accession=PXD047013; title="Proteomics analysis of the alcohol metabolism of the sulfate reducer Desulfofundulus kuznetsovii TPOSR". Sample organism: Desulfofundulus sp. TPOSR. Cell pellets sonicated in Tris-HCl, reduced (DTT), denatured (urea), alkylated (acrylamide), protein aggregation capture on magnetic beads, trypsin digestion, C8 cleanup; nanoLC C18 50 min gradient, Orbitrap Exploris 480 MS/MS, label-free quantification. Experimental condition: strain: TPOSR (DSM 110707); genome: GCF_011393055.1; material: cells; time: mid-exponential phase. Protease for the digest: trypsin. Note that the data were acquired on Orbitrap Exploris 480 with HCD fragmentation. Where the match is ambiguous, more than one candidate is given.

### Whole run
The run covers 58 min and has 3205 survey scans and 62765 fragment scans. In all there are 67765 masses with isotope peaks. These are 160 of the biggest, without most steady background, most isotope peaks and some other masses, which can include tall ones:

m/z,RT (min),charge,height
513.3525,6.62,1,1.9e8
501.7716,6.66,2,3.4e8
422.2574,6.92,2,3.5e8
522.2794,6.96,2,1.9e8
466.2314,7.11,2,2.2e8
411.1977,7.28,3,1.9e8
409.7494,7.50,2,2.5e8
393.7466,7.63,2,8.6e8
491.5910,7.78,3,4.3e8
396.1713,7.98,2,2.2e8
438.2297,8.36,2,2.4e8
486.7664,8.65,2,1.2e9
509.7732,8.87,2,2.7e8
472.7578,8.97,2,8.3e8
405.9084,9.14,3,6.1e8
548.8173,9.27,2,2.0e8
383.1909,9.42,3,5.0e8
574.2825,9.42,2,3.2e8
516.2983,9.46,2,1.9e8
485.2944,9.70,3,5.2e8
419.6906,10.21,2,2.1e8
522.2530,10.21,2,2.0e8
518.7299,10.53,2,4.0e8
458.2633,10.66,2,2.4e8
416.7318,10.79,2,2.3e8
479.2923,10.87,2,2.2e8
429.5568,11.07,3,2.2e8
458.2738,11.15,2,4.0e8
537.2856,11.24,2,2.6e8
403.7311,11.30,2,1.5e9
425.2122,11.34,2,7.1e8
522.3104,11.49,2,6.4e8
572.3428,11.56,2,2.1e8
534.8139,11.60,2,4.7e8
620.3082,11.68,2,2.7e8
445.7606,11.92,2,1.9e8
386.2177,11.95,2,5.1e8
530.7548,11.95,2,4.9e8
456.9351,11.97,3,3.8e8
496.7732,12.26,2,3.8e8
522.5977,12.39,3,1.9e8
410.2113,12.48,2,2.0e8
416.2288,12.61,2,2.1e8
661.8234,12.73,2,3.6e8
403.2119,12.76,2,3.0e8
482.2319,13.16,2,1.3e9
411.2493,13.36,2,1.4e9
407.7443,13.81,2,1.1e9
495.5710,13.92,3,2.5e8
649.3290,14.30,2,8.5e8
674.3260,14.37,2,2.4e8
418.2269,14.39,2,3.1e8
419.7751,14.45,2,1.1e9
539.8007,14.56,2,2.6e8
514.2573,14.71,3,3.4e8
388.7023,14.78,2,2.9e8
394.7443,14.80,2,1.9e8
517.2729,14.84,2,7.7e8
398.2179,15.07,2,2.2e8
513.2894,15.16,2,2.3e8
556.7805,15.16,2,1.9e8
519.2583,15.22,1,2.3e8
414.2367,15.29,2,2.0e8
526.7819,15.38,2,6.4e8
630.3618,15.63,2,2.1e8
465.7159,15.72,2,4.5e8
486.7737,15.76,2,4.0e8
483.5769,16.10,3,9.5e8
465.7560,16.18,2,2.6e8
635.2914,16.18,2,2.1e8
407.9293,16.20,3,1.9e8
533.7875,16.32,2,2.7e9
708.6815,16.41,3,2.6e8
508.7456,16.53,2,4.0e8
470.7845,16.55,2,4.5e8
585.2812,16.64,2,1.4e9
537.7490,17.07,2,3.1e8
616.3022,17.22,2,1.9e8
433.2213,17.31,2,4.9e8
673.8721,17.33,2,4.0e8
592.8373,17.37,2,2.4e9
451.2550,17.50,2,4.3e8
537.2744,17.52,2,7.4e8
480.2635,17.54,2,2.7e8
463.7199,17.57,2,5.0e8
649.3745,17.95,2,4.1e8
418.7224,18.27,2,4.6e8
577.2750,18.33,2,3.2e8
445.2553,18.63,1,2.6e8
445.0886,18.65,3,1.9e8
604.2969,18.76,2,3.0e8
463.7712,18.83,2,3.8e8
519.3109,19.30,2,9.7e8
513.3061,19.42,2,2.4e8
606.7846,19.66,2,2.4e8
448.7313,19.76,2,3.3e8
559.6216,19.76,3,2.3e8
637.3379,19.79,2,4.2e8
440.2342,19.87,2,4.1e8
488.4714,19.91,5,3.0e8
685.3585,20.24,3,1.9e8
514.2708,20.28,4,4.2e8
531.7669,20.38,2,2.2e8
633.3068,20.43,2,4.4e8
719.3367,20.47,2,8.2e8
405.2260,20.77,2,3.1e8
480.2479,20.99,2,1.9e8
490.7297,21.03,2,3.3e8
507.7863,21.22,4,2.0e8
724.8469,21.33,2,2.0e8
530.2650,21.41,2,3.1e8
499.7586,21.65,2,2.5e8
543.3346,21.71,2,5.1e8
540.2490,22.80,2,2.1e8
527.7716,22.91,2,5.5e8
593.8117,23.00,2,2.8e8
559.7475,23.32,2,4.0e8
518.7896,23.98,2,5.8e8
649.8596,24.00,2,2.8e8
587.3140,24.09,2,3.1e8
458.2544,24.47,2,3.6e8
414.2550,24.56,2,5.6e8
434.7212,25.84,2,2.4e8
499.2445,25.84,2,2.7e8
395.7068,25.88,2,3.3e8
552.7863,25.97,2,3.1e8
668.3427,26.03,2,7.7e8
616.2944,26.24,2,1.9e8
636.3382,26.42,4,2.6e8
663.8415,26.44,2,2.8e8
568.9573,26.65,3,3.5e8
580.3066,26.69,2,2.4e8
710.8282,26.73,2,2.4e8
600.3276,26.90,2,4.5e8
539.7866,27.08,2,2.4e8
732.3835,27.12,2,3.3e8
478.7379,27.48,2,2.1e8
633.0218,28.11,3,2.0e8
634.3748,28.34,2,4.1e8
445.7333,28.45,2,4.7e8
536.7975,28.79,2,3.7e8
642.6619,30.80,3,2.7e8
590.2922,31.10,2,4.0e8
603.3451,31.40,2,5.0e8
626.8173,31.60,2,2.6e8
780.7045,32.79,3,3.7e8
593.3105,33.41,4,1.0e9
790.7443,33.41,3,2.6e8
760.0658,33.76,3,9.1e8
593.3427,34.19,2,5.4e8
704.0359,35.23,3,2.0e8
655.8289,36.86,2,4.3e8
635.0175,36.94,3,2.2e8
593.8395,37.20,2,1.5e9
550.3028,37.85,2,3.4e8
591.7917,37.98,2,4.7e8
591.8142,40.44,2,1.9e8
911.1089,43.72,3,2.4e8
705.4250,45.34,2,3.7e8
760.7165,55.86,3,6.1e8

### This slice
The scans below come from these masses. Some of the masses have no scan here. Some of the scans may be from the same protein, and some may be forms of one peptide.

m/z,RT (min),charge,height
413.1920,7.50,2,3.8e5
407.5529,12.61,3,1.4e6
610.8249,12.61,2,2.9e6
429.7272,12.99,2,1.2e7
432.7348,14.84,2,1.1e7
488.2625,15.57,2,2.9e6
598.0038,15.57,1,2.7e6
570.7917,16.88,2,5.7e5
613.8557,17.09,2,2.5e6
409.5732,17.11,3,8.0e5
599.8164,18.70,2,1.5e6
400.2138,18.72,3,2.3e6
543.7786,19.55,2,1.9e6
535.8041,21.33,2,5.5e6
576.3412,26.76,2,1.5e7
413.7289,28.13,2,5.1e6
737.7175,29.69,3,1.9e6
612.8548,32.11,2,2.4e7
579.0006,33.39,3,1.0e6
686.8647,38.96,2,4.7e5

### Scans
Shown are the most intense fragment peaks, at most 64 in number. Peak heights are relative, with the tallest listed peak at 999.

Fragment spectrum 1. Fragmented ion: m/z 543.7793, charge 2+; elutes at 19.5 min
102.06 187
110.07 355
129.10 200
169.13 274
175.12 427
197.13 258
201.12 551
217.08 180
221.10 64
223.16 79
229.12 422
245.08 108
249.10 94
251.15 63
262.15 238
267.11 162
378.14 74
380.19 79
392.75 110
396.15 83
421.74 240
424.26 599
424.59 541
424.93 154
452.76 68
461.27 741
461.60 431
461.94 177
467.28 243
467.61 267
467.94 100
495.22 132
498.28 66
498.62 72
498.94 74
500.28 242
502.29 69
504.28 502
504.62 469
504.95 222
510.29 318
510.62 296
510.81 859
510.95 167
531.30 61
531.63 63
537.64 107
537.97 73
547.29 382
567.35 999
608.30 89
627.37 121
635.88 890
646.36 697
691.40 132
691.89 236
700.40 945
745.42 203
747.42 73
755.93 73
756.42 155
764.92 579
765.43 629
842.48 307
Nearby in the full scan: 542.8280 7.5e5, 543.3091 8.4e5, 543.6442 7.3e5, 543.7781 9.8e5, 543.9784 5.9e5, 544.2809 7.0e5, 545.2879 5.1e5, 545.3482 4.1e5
Candidates:
- DEPVVGLDSR	0.99
From: Zinc transport system ATP-binding protein (SAMN02745219_02044, A0A1M6HM02, Desulfofundulus thermosubterraneus)
Annotated peaks: immonium E at 102.06, y(1) at 175.12, a(2) at 217.08, b(2) at 245.08, y(2) at 262.15, y(8)^2 at 421.74, y(5) at 547.29, y(6) at 646.36, y(7) at 745.42, y(8) at 842.48

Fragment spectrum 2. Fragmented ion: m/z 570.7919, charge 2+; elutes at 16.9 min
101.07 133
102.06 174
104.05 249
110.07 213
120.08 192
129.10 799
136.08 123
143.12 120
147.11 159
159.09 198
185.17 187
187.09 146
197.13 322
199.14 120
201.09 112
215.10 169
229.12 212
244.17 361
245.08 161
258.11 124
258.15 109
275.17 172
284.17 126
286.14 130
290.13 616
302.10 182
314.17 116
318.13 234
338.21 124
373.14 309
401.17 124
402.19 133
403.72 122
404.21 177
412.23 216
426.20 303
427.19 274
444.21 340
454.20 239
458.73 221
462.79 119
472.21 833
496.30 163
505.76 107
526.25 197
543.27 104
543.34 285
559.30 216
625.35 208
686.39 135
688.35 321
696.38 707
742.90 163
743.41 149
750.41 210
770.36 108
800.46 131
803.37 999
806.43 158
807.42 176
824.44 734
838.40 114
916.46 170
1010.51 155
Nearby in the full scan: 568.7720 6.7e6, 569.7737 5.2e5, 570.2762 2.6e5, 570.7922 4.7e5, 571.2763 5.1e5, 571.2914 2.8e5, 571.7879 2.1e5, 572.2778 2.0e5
Candidates:
- (pyro)-QIIDEFHQK	0.95
From: Cell fate regulator YlbF, YheA/YmcA/DUF963 family (Controls sporulation, competence, biofilm development) (SAMN02745219_00453, A0A1M6BMU0, Desulfofundulus thermosubterraneus)
Annotated peaks: immonium Q at 101.07, immonium E at 102.06, immonium H at 110.07, immonium F at 120.08, y(1)-H2O at 129.10, y(1) at 147.11, a(2) at 197.13, y(2)-NH3 at 258.15, y(2) at 275.17, b(3) at 338.21, y(6)^2 at 402.19, y(3) at 412.23, y(7)^2 at 458.73, y(4) at 559.30, y(5) at 688.35, y(6) at 803.37, y(7) at 916.46
Another precursor seems to contribute: MWQAEAHIR (2+), giving b(2) at 318.13, y(4) at 496.30, y(5) at 625.35, y(6) at 696.38, y(7) at 824.44

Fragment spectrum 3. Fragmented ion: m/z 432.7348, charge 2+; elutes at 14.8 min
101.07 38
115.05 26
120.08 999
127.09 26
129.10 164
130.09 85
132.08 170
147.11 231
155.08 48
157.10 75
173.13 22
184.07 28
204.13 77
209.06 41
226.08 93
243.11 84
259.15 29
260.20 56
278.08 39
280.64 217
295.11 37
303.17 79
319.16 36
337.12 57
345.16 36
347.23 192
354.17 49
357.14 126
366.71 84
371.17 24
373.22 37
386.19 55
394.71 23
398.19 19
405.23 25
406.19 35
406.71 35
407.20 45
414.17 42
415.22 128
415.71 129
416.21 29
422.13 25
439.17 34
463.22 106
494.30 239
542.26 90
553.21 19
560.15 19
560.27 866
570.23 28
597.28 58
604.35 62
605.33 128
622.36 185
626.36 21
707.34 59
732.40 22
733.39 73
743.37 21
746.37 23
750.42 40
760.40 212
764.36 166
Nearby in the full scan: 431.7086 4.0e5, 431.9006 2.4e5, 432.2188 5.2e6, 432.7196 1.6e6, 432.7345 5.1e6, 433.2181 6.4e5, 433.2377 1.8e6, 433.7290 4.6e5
Candidates:
- NQQFSIK	0.99
From: a variant or close relative of Branched-chain amino acid transport system substrate-binding protein (SAMN02745219_00112, A0A1M6ADM6, Desulfofundulus thermosubterraneus)
Annotated peaks: immonium Q at 101.07, immonium F at 120.08, y(1)-H2O at 129.10, y(1)-NH3 at 130.09, y(1) at 147.11, b(2)-NH3 at 226.08, b(2) at 243.11, y(2) at 260.20, y(5)-NH3^2 at 303.17, y(3) at 347.23, y(6)-H2O^2 at 366.71, b(3) at 371.17, y(4) at 494.30, y(5)-H2O at 604.35, y(5)-NH3 at 605.33, y(5) at 622.36, y(6)-H2O at 732.40, y(6)-NH3 at 733.39, y(6) at 750.42

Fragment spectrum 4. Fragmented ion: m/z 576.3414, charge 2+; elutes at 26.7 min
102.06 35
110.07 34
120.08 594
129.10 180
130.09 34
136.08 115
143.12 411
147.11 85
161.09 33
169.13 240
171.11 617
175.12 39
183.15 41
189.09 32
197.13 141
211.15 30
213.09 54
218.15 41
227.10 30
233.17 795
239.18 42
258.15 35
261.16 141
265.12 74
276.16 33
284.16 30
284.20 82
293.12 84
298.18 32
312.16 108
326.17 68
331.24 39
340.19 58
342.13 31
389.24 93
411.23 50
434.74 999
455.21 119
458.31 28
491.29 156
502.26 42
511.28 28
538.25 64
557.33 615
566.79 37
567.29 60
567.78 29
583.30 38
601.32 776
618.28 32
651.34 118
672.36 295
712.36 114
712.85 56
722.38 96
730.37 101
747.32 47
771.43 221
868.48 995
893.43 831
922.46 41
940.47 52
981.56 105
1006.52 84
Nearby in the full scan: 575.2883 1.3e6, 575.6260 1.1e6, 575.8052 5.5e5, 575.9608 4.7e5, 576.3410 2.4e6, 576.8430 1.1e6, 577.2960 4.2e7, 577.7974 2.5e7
Candidates:
- AVLPVDPELAK	0.99
From: Iron-sulfur cluster carrier protein (SAMN02745219_03435, A0A1M6MHC4, Desulfofundulus thermosubterraneus)
Annotated peaks: immonium E at 102.06, y(1)-H2O at 129.10, y(1)-NH3 at 130.09, a(2) at 143.12, y(1) at 147.11, PV-CO internal at 169.13, b(2) at 171.11, LP-CO internal at 183.15, PV internal at 197.13, LP internal at 211.15, DP internal at 213.09, y(2) at 218.15, PE internal at 227.10, b(3) at 284.20, PVD internal at 312.16, y(3) at 331.24, PEL internal at 340.19, DPE internal at 342.13, PELA internal at 411.23, y(8)^2 at 434.74, DPEL internal at 455.21, y(9)^2 at 491.29, PVDPE internal at 538.25, y(5) at 557.33, PVDPEL internal at 651.34, y(6) at 672.36, y(7) at 771.43, y(8) at 868.48, y(9) at 981.56

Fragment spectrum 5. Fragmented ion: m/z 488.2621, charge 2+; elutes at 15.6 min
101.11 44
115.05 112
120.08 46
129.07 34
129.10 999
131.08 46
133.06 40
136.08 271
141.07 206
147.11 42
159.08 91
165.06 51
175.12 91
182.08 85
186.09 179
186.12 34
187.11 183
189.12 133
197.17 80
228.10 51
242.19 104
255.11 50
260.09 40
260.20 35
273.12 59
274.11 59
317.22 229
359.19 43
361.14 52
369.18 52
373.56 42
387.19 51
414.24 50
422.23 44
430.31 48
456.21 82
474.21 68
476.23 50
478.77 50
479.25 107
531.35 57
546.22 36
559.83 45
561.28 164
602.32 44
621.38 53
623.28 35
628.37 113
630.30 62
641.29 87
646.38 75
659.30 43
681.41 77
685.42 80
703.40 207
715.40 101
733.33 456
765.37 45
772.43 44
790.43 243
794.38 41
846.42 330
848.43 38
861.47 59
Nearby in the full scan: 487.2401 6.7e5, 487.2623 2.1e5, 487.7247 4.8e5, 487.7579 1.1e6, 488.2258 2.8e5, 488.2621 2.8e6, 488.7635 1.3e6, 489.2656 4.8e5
Candidates:
- GGASGDTIKIG	0.99
From: Branched-chain amino acid transport system substrate-binding protein (SAMN02745219_00112, A0A1M6ADM6, Desulfofundulus thermosubterraneus)
Annotated peaks: immonium K at 101.11, b(2) at 115.05, b(3) at 186.09, y(2) at 189.12, b(4)-H2O at 255.11, SGD internal at 260.09, b(4) at 273.12, GDT internal at 274.11, y(3) at 317.22, SGDT internal at 361.14, GDTI internal at 387.19, y(9)-H2O^2 at 422.23, y(4) at 430.31, y(5) at 531.35, b(7) at 546.22, y(6)-H2O at 628.37, b(8)-H2O at 641.29, y(6) at 646.38, b(8) at 659.30, y(7) at 703.40, y(8)-H2O at 772.43, y(8) at 790.43, y(9) at 861.47

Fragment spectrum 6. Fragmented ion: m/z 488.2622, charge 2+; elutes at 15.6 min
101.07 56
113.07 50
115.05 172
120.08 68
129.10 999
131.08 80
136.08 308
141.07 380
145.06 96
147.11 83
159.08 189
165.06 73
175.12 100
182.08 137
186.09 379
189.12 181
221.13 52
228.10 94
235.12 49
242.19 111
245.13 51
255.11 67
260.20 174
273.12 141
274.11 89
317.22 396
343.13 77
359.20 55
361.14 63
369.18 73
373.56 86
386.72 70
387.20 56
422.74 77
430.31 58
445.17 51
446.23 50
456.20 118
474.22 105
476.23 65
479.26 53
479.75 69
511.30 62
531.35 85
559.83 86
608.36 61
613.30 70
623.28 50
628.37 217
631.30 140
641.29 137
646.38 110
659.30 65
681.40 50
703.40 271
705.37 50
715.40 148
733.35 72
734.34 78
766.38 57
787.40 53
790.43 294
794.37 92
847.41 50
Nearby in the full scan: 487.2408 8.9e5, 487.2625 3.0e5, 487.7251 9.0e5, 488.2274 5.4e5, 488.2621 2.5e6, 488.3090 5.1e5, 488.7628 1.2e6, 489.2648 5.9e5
The same precursor as scan 5 and at about the same time. The peaks in common include scan 5's b(8), y(2), y(3), y(4), y(5), y(6), y(7) and y(8).
Candidates:
- GGASGDTIKIG	0.99
From: Branched-chain amino acid transport system substrate-binding protein (SAMN02745219_00112, A0A1M6ADM6, Desulfofundulus thermosubterraneus)
Annotated peaks: b(2) at 115.05, b(3) at 186.09, y(2) at 189.12, a(4) at 245.13, b(4)-H2O at 255.11, b(4) at 273.12, GDT internal at 274.11, y(3) at 317.22, SGDT internal at 361.14, y(8)-H2O^2 at 386.72, y(4) at 430.31, b(6) at 445.17, p-H2O^2 at 479.26, p-NH3^2 at 479.75, y(5) at 531.35, y(6)-H2O at 628.37, b(8)-H2O at 641.29, y(6) at 646.38, b(8) at 659.30, y(7) at 703.40, b(9) at 787.40, y(8) at 790.43

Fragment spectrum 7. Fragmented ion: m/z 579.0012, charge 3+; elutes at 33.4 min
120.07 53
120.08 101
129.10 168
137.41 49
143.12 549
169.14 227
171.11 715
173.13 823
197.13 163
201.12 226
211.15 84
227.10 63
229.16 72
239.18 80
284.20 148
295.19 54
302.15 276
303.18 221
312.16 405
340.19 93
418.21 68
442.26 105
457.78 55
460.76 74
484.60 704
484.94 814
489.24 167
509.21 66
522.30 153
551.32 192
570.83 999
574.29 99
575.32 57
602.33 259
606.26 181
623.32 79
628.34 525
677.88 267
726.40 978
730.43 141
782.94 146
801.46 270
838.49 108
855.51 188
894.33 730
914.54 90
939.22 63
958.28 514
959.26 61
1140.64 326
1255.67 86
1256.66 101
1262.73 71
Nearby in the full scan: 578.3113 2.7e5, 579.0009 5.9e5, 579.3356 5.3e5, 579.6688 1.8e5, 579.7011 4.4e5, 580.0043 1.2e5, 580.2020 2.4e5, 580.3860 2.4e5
Against scan 4, this peptide measures about 583.31 Da heavier. The peaks in common include that scan's b(2) and b(3). Shifted by that mass: scan 4's y(1) to 730.43 (y(7) here), y(2) to 801.46 (y(8) here), y(3) to 914.54 (y(9) here), y(5) to 1140.64 (y(11) here), y(6) to 1255.67 (y(12) here).
Candidates:
- AVLPVDPELAKLADAGR	0.99
From: Iron-sulfur cluster carrier protein (SAMN02745219_03435, A0A1M6MHC4, Desulfofundulus thermosubterraneus)
Annotated peaks: a(2) at 143.12, PV-CO internal at 169.14, b(2) at 171.11, PV internal at 197.13, LP internal at 211.15, PE internal at 227.10, b(3) at 284.20, y(3) at 303.18, PVD internal at 312.16, PEL internal at 340.19, y(4) at 418.21, y(9)^2 at 457.78, y(14)^3 at 484.60, y(14)^3 M+1 at 484.94, y(5) at 489.24, y(10)^2 at 522.30, y(11)^2 at 570.83, y(6) at 602.33, y(12)^2 at 628.34, y(13)^2 at 677.88, y(14)^2 at 726.40, y(7) at 730.43, y(15)^2 at 782.94, y(8) at 801.46, y(9) at 914.54, y(11) at 1140.64, y(12) at 1255.67

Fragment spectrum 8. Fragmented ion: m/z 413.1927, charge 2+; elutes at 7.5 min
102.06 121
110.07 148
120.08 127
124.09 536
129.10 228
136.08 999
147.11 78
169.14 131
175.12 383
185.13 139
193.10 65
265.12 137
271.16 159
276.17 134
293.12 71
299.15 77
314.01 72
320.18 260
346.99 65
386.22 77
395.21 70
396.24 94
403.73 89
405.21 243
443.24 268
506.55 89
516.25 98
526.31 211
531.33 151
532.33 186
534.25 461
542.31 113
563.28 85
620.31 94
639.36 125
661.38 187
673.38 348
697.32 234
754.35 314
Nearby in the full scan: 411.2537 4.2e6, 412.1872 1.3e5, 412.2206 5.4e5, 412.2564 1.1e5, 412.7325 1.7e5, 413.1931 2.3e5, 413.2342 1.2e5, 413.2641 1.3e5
Candidates:
- AGYEETR	0.99
From: Aspartate aminotransferase (SAMN02745219_03478, A0A1M6MMJ2, Desulfofundulus thermosubterraneus)
Annotated peaks: immonium E at 102.06, immonium Y at 136.08, y(1) at 175.12, y(2) at 276.17, y(3) at 405.21, y(4)-H2O at 516.25, y(4) at 534.25, y(5) at 697.32, y(6) at 754.35

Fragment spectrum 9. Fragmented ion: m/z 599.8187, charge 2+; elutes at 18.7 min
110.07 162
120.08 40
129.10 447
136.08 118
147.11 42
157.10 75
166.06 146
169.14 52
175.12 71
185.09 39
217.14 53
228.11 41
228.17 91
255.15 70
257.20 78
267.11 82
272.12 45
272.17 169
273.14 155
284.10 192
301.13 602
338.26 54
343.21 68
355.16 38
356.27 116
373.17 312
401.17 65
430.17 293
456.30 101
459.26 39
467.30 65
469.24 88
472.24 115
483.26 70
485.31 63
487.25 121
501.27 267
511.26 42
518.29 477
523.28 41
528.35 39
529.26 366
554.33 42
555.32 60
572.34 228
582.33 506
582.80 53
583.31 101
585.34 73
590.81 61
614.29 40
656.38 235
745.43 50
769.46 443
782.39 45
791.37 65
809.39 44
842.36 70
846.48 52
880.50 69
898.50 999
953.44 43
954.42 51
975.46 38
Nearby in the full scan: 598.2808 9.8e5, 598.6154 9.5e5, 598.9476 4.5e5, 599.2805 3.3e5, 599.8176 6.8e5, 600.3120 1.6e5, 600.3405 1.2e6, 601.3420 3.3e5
Candidates:
- YHELAELAPR	0.99
From: L-aspartate oxidase (SAMN02745219_01075, A0A1M6DZP8, Desulfofundulus thermosubterraneus)
Annotated peaks: immonium H at 110.07, immonium Y at 136.08, y(1) at 175.12, y(2)-NH3 at 255.15, HE internal at 267.11, y(2) at 272.17, a(2) at 273.14, b(2) at 301.13, y(3) at 343.21, b(3) at 430.17, y(4) at 456.30, y(9)^2 at 518.29, y(5) at 585.34, p-H2O^2 at 590.81, b(5) at 614.29, y(6) at 656.38, y(7) at 769.46, y(8) at 898.50

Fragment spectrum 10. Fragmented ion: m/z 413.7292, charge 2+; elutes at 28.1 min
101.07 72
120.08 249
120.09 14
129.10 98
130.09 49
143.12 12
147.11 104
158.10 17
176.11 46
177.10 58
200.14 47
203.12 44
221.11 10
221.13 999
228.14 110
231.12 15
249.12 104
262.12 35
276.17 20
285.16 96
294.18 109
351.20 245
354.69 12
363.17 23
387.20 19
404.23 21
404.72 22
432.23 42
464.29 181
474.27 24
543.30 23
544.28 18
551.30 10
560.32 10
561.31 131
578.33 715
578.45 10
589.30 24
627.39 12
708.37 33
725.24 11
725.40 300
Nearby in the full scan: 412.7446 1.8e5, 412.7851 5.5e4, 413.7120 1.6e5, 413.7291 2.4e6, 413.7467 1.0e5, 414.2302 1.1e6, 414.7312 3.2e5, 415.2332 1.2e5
Candidates:
- TFNLGFK	0.99
From: Redox-sensing transcriptional repressor Rex (rex, A0A1M6L7M0, Desulfofundulus thermosubterraneus)
Annotated peaks: immonium F at 120.08, y(1)-H2O at 129.10, y(1)-NH3 at 130.09, y(1) at 147.11, NL-CO internal at 200.14, a(2) at 221.13, NL internal at 228.14, b(2)-H2O at 231.12, b(2) at 249.12, FN internal at 262.12, y(2)-H2O at 276.17, NLG internal at 285.16, y(2) at 294.18, y(3) at 351.20, y(6)-NH3^2 at 354.69, b(3) at 363.17, p-H2O^2 at 404.72, FNLG internal at 432.23, y(4) at 464.29, y(5)-NH3 at 561.31, y(5) at 578.33, y(6)-NH3 at 708.37, y(6) at 725.40

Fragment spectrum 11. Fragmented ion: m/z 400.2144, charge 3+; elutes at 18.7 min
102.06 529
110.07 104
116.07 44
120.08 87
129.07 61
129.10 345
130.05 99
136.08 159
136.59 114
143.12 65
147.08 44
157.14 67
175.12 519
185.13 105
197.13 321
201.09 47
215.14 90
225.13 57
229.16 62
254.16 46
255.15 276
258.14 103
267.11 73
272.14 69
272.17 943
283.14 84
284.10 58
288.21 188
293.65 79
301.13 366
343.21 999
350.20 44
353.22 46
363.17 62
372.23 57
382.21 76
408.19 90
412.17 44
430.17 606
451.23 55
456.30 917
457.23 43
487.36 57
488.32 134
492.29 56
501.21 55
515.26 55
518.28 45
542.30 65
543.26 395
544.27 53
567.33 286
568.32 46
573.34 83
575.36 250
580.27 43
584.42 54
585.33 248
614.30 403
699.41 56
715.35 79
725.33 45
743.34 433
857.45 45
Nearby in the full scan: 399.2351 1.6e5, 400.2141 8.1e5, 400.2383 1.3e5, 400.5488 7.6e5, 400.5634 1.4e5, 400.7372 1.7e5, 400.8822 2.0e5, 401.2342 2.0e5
The same neutral mass as scan 9, in a different charge state and at about the same time. Recurring here: that scan's b(3), b(5), y(1), y(2), y(3), y(4), y(5) and y(9)^2.
Candidates:
- YHELAELAPR	0.99
From: L-aspartate oxidase (SAMN02745219_01075, A0A1M6DZP8, Desulfofundulus thermosubterraneus)
Annotated peaks: immonium E at 102.06, immonium H at 110.07, immonium Y at 136.08, y(2)^2 at 136.59, LA-CO internal at 157.14, y(1) at 175.12, LA internal at 185.13, AE internal at 201.09, y(2)-NH3 at 255.15, HE internal at 267.11, b(4)^2 at 272.14, y(2) at 272.17, b(2) at 301.13, y(3) at 343.21, b(6)-H2O^2 at 363.17, b(3)-H2O at 412.17, b(3) at 430.17, HELA internal at 451.23, y(4) at 456.30, y(9)^2 at 518.28, b(4) at 543.26, y(5)-H2O at 567.33, y(5) at 585.33, b(5) at 614.30, a(6) at 715.35, b(6)-H2O at 725.33, b(6) at 743.34

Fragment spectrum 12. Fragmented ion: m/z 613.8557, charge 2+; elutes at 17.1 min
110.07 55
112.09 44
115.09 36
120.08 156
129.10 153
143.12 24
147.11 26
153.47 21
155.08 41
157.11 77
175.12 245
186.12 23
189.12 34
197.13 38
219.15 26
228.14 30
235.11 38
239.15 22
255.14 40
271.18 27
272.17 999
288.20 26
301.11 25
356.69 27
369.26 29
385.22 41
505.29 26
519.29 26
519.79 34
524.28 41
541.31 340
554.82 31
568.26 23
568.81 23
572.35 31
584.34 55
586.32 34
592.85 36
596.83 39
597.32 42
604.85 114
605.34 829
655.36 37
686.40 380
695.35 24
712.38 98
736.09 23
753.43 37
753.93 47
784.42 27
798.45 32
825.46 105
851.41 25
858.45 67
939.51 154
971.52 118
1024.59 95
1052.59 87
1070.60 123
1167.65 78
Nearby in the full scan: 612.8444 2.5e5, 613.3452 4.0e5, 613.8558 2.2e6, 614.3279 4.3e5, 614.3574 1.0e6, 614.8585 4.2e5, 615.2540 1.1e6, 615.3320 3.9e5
Candidates:
- RVLGDNGINIR	0.99
From: Uncharacterized conserved protein, contains tandem ACT domains (SAMN02745219_02954, A0A1M6KRE1, Desulfofundulus thermosubterraneus)
Annotated peaks: immonium R-NH3 at 112.09, y(1)-H2O at 157.11, y(1) at 175.12, IN internal at 228.14, b(2)-NH3 at 239.15, y(2)-NH3 at 271.18, y(2) at 288.20, b(7)^2 at 356.69, b(3) at 369.26, y(3)-NH3 at 385.22, b(5)-NH3 at 524.28, b(5) at 541.31, y(5) at 572.35, p-H2O^2 at 604.85, p-NH3^2 at 605.34, b(6) at 655.36, y(6) at 686.40, b(7)-NH3 at 695.35, b(7) at 712.38, b(8) at 825.46, y(8) at 858.45, b(9) at 939.51, y(9) at 971.52, a(10) at 1024.59, b(10) at 1052.59, y(10) at 1070.60

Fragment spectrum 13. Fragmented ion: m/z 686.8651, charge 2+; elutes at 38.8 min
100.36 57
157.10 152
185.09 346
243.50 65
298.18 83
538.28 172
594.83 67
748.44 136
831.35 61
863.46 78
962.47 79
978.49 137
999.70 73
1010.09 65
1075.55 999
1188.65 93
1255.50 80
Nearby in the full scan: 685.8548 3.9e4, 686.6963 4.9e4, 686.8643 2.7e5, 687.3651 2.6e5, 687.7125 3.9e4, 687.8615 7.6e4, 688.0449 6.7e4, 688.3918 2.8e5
Candidates:
- SPLPDDLEFARL	0.90
From: Aspartate aminotransferase (SAMN02745219_03478, A0A1M6MMJ2, Desulfofundulus thermosubterraneus)
Annotated peaks: a(2) at 157.10, b(2) at 185.09, b(3) at 298.18, y(9)^2 at 538.28, y(10)^2 at 594.83, y(6) at 748.44, y(7) at 863.46, y(8) at 978.49, y(9) at 1075.55, y(10) at 1188.65

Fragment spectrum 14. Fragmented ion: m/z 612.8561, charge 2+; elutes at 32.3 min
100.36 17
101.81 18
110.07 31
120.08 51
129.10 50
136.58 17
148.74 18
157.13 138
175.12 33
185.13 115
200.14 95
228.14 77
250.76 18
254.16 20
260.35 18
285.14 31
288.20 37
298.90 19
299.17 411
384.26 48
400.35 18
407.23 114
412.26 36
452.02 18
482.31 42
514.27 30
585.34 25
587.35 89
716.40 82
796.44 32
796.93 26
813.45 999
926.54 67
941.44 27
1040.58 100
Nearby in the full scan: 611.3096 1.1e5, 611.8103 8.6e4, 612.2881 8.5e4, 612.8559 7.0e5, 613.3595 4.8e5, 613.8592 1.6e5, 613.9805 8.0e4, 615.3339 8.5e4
Candidates:
- ALNLPEGIEIR	0.99
From: Redox-sensing transcriptional repressor Rex (rex, A0A1M6L7M0, Desulfofundulus thermosubterraneus)
Annotated peaks: a(2) at 157.13, y(1) at 175.12, b(2) at 185.13, LN-CO internal at 200.14, LN internal at 228.14, y(2) at 288.20, b(3) at 299.17, a(4) at 384.26, y(7)^2 at 407.23, b(4) at 412.26, y(5) at 587.35, y(6) at 716.40, y(7) at 813.45, y(8) at 926.54, y(9) at 1040.58

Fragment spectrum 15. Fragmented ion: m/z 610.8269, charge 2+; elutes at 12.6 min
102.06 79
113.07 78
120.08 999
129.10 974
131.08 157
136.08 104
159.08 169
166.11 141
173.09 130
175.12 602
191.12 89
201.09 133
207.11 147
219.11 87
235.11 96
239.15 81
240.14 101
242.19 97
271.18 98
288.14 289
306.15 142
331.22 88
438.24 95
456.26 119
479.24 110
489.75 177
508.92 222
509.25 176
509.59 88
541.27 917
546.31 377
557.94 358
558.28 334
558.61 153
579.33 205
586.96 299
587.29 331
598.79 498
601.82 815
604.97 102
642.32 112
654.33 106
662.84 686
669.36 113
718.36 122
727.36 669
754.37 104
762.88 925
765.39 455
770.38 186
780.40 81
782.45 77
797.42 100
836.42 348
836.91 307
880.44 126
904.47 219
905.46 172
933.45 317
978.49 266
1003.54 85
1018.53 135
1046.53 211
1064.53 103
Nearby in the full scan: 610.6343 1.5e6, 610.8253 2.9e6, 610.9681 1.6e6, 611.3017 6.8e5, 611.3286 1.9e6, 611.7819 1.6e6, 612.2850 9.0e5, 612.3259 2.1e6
Candidates:
- EAVRGEGAYLR	0.99
From: L-aspartate oxidase (SAMN02745219_01075, A0A1M6DZP8, Desulfofundulus thermosubterraneus)
Annotated peaks: a(1) at 102.06, immonium Y at 136.08, a(2) at 173.09, y(1) at 175.12, b(2) at 201.09, y(2)-NH3 at 271.18, b(4) at 456.26, y(10)^2 at 546.31, y(5) at 579.33, p-H2O^2 at 601.82, b(6) at 642.32, y(7) at 765.39, b(8) at 770.38, y(8)-NH3 at 904.47, b(9) at 933.45, y(9)-NH3 at 1003.54, a(10) at 1018.53, b(10) at 1046.53

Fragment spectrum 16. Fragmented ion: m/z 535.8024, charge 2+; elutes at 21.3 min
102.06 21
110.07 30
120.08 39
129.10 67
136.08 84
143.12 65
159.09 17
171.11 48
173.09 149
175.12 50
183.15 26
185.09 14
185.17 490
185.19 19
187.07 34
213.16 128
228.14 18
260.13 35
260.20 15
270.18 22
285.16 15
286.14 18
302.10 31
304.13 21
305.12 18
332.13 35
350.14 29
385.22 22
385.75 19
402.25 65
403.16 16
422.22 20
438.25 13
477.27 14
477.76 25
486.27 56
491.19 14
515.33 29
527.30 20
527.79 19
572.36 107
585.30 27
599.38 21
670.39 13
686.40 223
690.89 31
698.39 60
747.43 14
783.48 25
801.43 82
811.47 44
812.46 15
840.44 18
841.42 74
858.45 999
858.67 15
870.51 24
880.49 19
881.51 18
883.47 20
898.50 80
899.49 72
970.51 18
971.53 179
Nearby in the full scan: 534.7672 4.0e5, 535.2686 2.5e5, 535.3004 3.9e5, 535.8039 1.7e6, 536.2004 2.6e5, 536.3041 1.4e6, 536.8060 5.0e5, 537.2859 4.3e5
Relative to scan 12, the neutral mass is about 156.11 Da lighter. Shared peaks include scan 12's y(1), y(5), y(6), y(8) and y(9). Shifted by that mass: scan 12's b(3) to 213.16 (b(2) here).
Candidates:
- VLGDNGINIR	0.99
From: Uncharacterized conserved protein, contains tandem ACT domains (SAMN02745219_02954, A0A1M6KRE1, Desulfofundulus thermosubterraneus)
Annotated peaks: LG-CO internal at 143.12, LG internal at 171.11, y(1) at 175.12, a(2) at 185.17, b(2) at 213.16, IN internal at 228.14, b(3) at 270.18, NGI internal at 285.16, LGD internal at 286.14, y(3)-NH3 at 385.22, y(3) at 402.25, y(9)-H2O^2 at 477.27, y(9)-NH3^2 at 477.76, y(9)^2 at 486.27, y(4) at 515.33, y(5) at 572.36, y(6) at 686.40, y(7) at 801.43, y(8)-H2O at 840.44, y(8)-NH3 at 841.42, y(8) at 858.45, y(9) at 971.53

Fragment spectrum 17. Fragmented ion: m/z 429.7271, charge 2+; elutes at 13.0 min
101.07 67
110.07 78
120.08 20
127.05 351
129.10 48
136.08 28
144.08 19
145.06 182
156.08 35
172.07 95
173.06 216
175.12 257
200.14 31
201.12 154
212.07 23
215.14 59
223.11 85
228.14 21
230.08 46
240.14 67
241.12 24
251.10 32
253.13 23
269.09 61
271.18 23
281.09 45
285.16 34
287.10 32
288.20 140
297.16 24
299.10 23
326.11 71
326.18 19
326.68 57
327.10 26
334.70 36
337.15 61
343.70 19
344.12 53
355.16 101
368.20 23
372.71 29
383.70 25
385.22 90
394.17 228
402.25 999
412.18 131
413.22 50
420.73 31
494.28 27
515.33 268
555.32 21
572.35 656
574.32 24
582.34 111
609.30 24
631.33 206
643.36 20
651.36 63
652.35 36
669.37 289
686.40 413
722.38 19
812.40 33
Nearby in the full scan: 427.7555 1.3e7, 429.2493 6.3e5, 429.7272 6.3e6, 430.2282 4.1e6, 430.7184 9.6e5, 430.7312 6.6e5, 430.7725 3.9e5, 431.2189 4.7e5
Relative to scan 16, the neutral mass is about 212.15 Da lighter. Shared peaks include scan 16's y(1), y(3), y(4), y(5) and y(6).
Candidates:
- GDNGINIR	0.99
From: Uncharacterized conserved protein, contains tandem ACT domains (SAMN02745219_02954, A0A1M6KRE1, Desulfofundulus thermosubterraneus)
Annotated peaks: NG-CO internal at 144.08, a(2) at 145.06, NG internal at 172.07, b(2) at 173.06, y(1) at 175.12, IN-CO internal at 200.14, IN internal at 228.14, DN internal at 230.08, b(3)-H2O at 269.09, y(2)-NH3 at 271.18, NGI internal at 285.16, b(3) at 287.10, y(2) at 288.20, b(4)-H2O at 326.11, b(4)-NH3 at 327.10, y(6)^2 at 343.70, b(4) at 344.12, y(3)-NH3 at 385.22, y(3) at 402.25, y(4) at 515.33, y(5) at 572.35, y(6)-NH3 at 669.37, y(6) at 686.40

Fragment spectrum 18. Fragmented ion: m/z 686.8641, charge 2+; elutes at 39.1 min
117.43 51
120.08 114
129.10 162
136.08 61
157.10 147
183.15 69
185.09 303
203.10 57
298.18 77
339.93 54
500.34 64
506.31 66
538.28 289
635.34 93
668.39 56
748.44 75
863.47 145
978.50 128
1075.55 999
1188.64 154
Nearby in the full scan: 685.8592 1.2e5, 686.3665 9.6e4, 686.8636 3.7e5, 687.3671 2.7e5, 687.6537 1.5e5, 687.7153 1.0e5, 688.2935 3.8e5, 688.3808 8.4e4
Same precursor as scan 13 and at about the same time. Recurring here: scan 13's b(2), b(3), y(6), y(7), y(8), y(9), y(9)^2 and y(10).
Candidates:
- SPLPDDLEFARL	0.99
From: Aspartate aminotransferase (SAMN02745219_03478, A0A1M6MMJ2, Desulfofundulus thermosubterraneus)
Annotated peaks: immonium F at 120.08, a(2) at 157.10, b(2) at 185.09, b(3) at 298.18, y(4) at 506.31, y(9)^2 at 538.28, y(6) at 748.44, y(7) at 863.47, y(8) at 978.50, y(9) at 1075.55, y(10) at 1188.64

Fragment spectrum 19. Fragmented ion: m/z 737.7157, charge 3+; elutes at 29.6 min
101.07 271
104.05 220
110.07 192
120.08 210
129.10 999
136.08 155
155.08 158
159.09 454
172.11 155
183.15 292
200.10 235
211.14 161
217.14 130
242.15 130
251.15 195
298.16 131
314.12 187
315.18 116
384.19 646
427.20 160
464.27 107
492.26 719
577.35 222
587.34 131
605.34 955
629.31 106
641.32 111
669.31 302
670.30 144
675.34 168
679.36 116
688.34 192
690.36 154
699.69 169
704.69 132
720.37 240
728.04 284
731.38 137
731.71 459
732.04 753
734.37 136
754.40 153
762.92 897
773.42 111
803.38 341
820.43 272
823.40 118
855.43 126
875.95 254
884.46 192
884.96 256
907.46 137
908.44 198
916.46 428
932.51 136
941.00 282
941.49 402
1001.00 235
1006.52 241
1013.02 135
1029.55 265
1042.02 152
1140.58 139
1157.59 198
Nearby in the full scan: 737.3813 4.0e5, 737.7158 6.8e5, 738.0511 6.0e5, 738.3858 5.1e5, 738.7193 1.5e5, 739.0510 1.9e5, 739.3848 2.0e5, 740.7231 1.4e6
Against scan 2, this peptide measures about 1070.56 Da heavier. Recurring here: scan 2's y(5), y(6) and y(7).
Candidates:
- QAMLQDPAAKQIIDEFHQK	0.99
From: Cell fate regulator YlbF, YheA/YmcA/DUF963 family (Controls sporulation, competence, biofilm development) (SAMN02745219_00453, A0A1M6BMU0, Desulfofundulus thermosubterraneus)
Annotated peaks: a(1) at 101.07, immonium M at 104.05, immonium H at 110.07, immonium F at 120.08, y(1)-H2O at 129.10, a(2) at 172.11, b(2) at 200.10, LQ internal at 242.15, b(3)-NH3 at 314.12, b(4)-NH3 at 427.20, b(6)-H2O at 669.31, y(5) at 688.34, p-H2O^3 at 731.71, p-NH3^3 at 732.04, y(13)-NH3^2 at 754.40, y(13)^2 at 762.92, y(6) at 803.38, y(14)^2 at 820.43, y(15)-NH3^2 at 875.95, y(15)^2 at 884.46, y(15)^2 M+1 at 884.96, b(9)-H2O at 908.44, y(7) at 916.46, y(16)^2 at 941.00, y(17)^2 at 1006.52, y(8) at 1029.55, y(18)^2 at 1042.02, y(9)-NH3 at 1140.58, y(9) at 1157.59

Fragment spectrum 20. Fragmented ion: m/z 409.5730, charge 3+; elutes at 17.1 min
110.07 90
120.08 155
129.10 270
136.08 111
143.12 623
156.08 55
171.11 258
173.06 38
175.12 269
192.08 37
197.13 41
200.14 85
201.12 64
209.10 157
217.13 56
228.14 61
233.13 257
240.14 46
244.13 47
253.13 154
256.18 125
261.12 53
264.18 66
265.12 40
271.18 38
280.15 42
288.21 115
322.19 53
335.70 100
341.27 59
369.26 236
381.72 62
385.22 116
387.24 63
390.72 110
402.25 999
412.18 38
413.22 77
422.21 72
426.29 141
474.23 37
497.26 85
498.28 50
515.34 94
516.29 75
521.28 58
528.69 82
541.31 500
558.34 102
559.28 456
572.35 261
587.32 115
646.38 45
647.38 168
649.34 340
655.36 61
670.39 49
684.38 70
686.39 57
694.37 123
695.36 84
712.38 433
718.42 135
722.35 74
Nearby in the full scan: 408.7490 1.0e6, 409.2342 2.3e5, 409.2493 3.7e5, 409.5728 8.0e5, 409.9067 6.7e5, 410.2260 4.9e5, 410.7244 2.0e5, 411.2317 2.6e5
Same neutral mass as scan 12, at another charge and at about the same time. The peaks in common include scan 12's b(3), b(5), b(6), b(7), y(1), y(2), y(5) and y(6).
Candidates:
- RVLGDNGINIR	0.99
From: Uncharacterized conserved protein, contains tandem ACT domains (SAMN02745219_02954, A0A1M6KRE1, Desulfofundulus thermosubterraneus)
Annotated peaks: b(2)-NH3^2 at 120.08, LG-CO internal at 143.12, LG internal at 171.11, GD internal at 173.06, y(1) at 175.12, IN-CO internal at 200.14, IN internal at 228.14, b(2) at 256.18, y(2)-NH3 at 271.18, y(2) at 288.21, a(3) at 341.27, b(3) at 369.26, y(3)-NH3 at 385.22, y(3) at 402.25, b(4) at 426.29, y(4) at 515.34, b(5) at 541.31, y(5) at 572.35, b(6) at 655.36, a(7) at 684.38, y(6) at 686.39, b(7)-H2O at 694.37, b(7)-NH3 at 695.36, b(7) at 712.38

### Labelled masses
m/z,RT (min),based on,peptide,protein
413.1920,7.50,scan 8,AGYEETR,Aspartate aminotransferase (A0A1M6MMJ2)
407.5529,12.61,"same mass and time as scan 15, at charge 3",EAVRGEGAYLR,L-aspartate oxidase (A0A1M6DZP8)
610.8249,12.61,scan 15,EAVRGEGAYLR,L-aspartate oxidase (A0A1M6DZP8)
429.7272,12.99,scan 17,GDNGINIR,"Uncharacterized conserved protein, contains tandem ACT domains (A0A1M6KRE1)"
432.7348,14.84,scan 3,NQQFSIK,a variant or close relative of Branched-chain amino acid transport system substrate-binding protein (A0A1M6ADM6)
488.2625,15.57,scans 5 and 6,GGASGDTIKIG,Branched-chain amino acid transport system substrate-binding protein (A0A1M6ADM6)
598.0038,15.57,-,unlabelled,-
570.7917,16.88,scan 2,(pyro)-QIIDEFHQK,"Cell fate regulator YlbF, YheA/YmcA/DUF963 family (Controls sporulation, competence, biofilm development) (A0A1M6BMU0)"
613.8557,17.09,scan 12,RVLGDNGINIR,"Uncharacterized conserved protein, contains tandem ACT domains (A0A1M6KRE1)"
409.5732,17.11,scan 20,RVLGDNGINIR,"Uncharacterized conserved protein, contains tandem ACT domains (A0A1M6KRE1)"
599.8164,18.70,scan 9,YHELAELAPR,L-aspartate oxidase (A0A1M6DZP8)
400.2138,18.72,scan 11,YHELAELAPR,L-aspartate oxidase (A0A1M6DZP8)
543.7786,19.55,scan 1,DEPVVGLDSR,Zinc transport system ATP-binding protein (A0A1M6HM02)
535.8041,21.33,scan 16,VLGDNGINIR,"Uncharacterized conserved protein, contains tandem ACT domains (A0A1M6KRE1)"
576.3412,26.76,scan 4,AVLPVDPELAK,Iron-sulfur cluster carrier protein (A0A1M6MHC4)
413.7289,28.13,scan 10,TFNLGFK,rex
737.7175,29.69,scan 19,QAMLQDPAAKQIIDEFHQK,"Cell fate regulator YlbF, YheA/YmcA/DUF963 family (Controls sporulation, competence, biofilm development) (A0A1M6BMU0)"
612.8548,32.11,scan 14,ALNLPEGIEIR,rex
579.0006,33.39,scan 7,AVLPVDPELAKLADAGR,Iron-sulfur cluster carrier protein (A0A1M6MHC4)
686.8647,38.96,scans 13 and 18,SPLPDDLEFARL,Aspartate aminotransferase (A0A1M6MMJ2)

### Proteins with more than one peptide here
- Scans 2 and 19: 2 peptides of Cell fate regulator YlbF, YheA/YmcA/DUF963 family (Controls sporulation, competence, biofilm development) (SAMN02745219_00453, A0A1M6BMU0, Desulfofundulus thermosubterraneus). These scans cover residues 28-46 of its 126 residues.
- Scans 3, 5 and 6: 2 peptides of Branched-chain amino acid transport system substrate-binding protein (SAMN02745219_00112, A0A1M6ADM6, Desulfofundulus thermosubterraneus) or of its close relatives.
- Scans 4 and 7: 2 peptides of Iron-sulfur cluster carrier protein (SAMN02745219_03435, A0A1M6MHC4, Desulfofundulus thermosubterraneus). These scans cover residues 241-257 of its 283 residues.
- Scans 8, 13 and 18: 2 peptides of Aspartate aminotransferase (SAMN02745219_03478, A0A1M6MMJ2, Desulfofundulus thermosubterraneus). These scans cover residues 74-80 and 336-347 of its 395 residues.
- Scans 9, 11 and 15: 2 peptides of L-aspartate oxidase (SAMN02745219_01075, A0A1M6DZP8, Desulfofundulus thermosubterraneus). These scans cover residues 260-270 and 281-290 of its 526 residues.
- Scans 10 and 14: 2 peptides of Redox-sensing transcriptional repressor Rex (rex, A0A1M6L7M0, Desulfofundulus thermosubterraneus). These scans cover residues 180-190 and 202-208 of its 213 residues.
- Scans 12, 16, 17 and 20: 3 peptides of Uncharacterized conserved protein, contains tandem ACT domains (SAMN02745219_02954, A0A1M6KRE1, Desulfofundulus thermosubterraneus). These scans cover residues 22-32 of its 143 residues.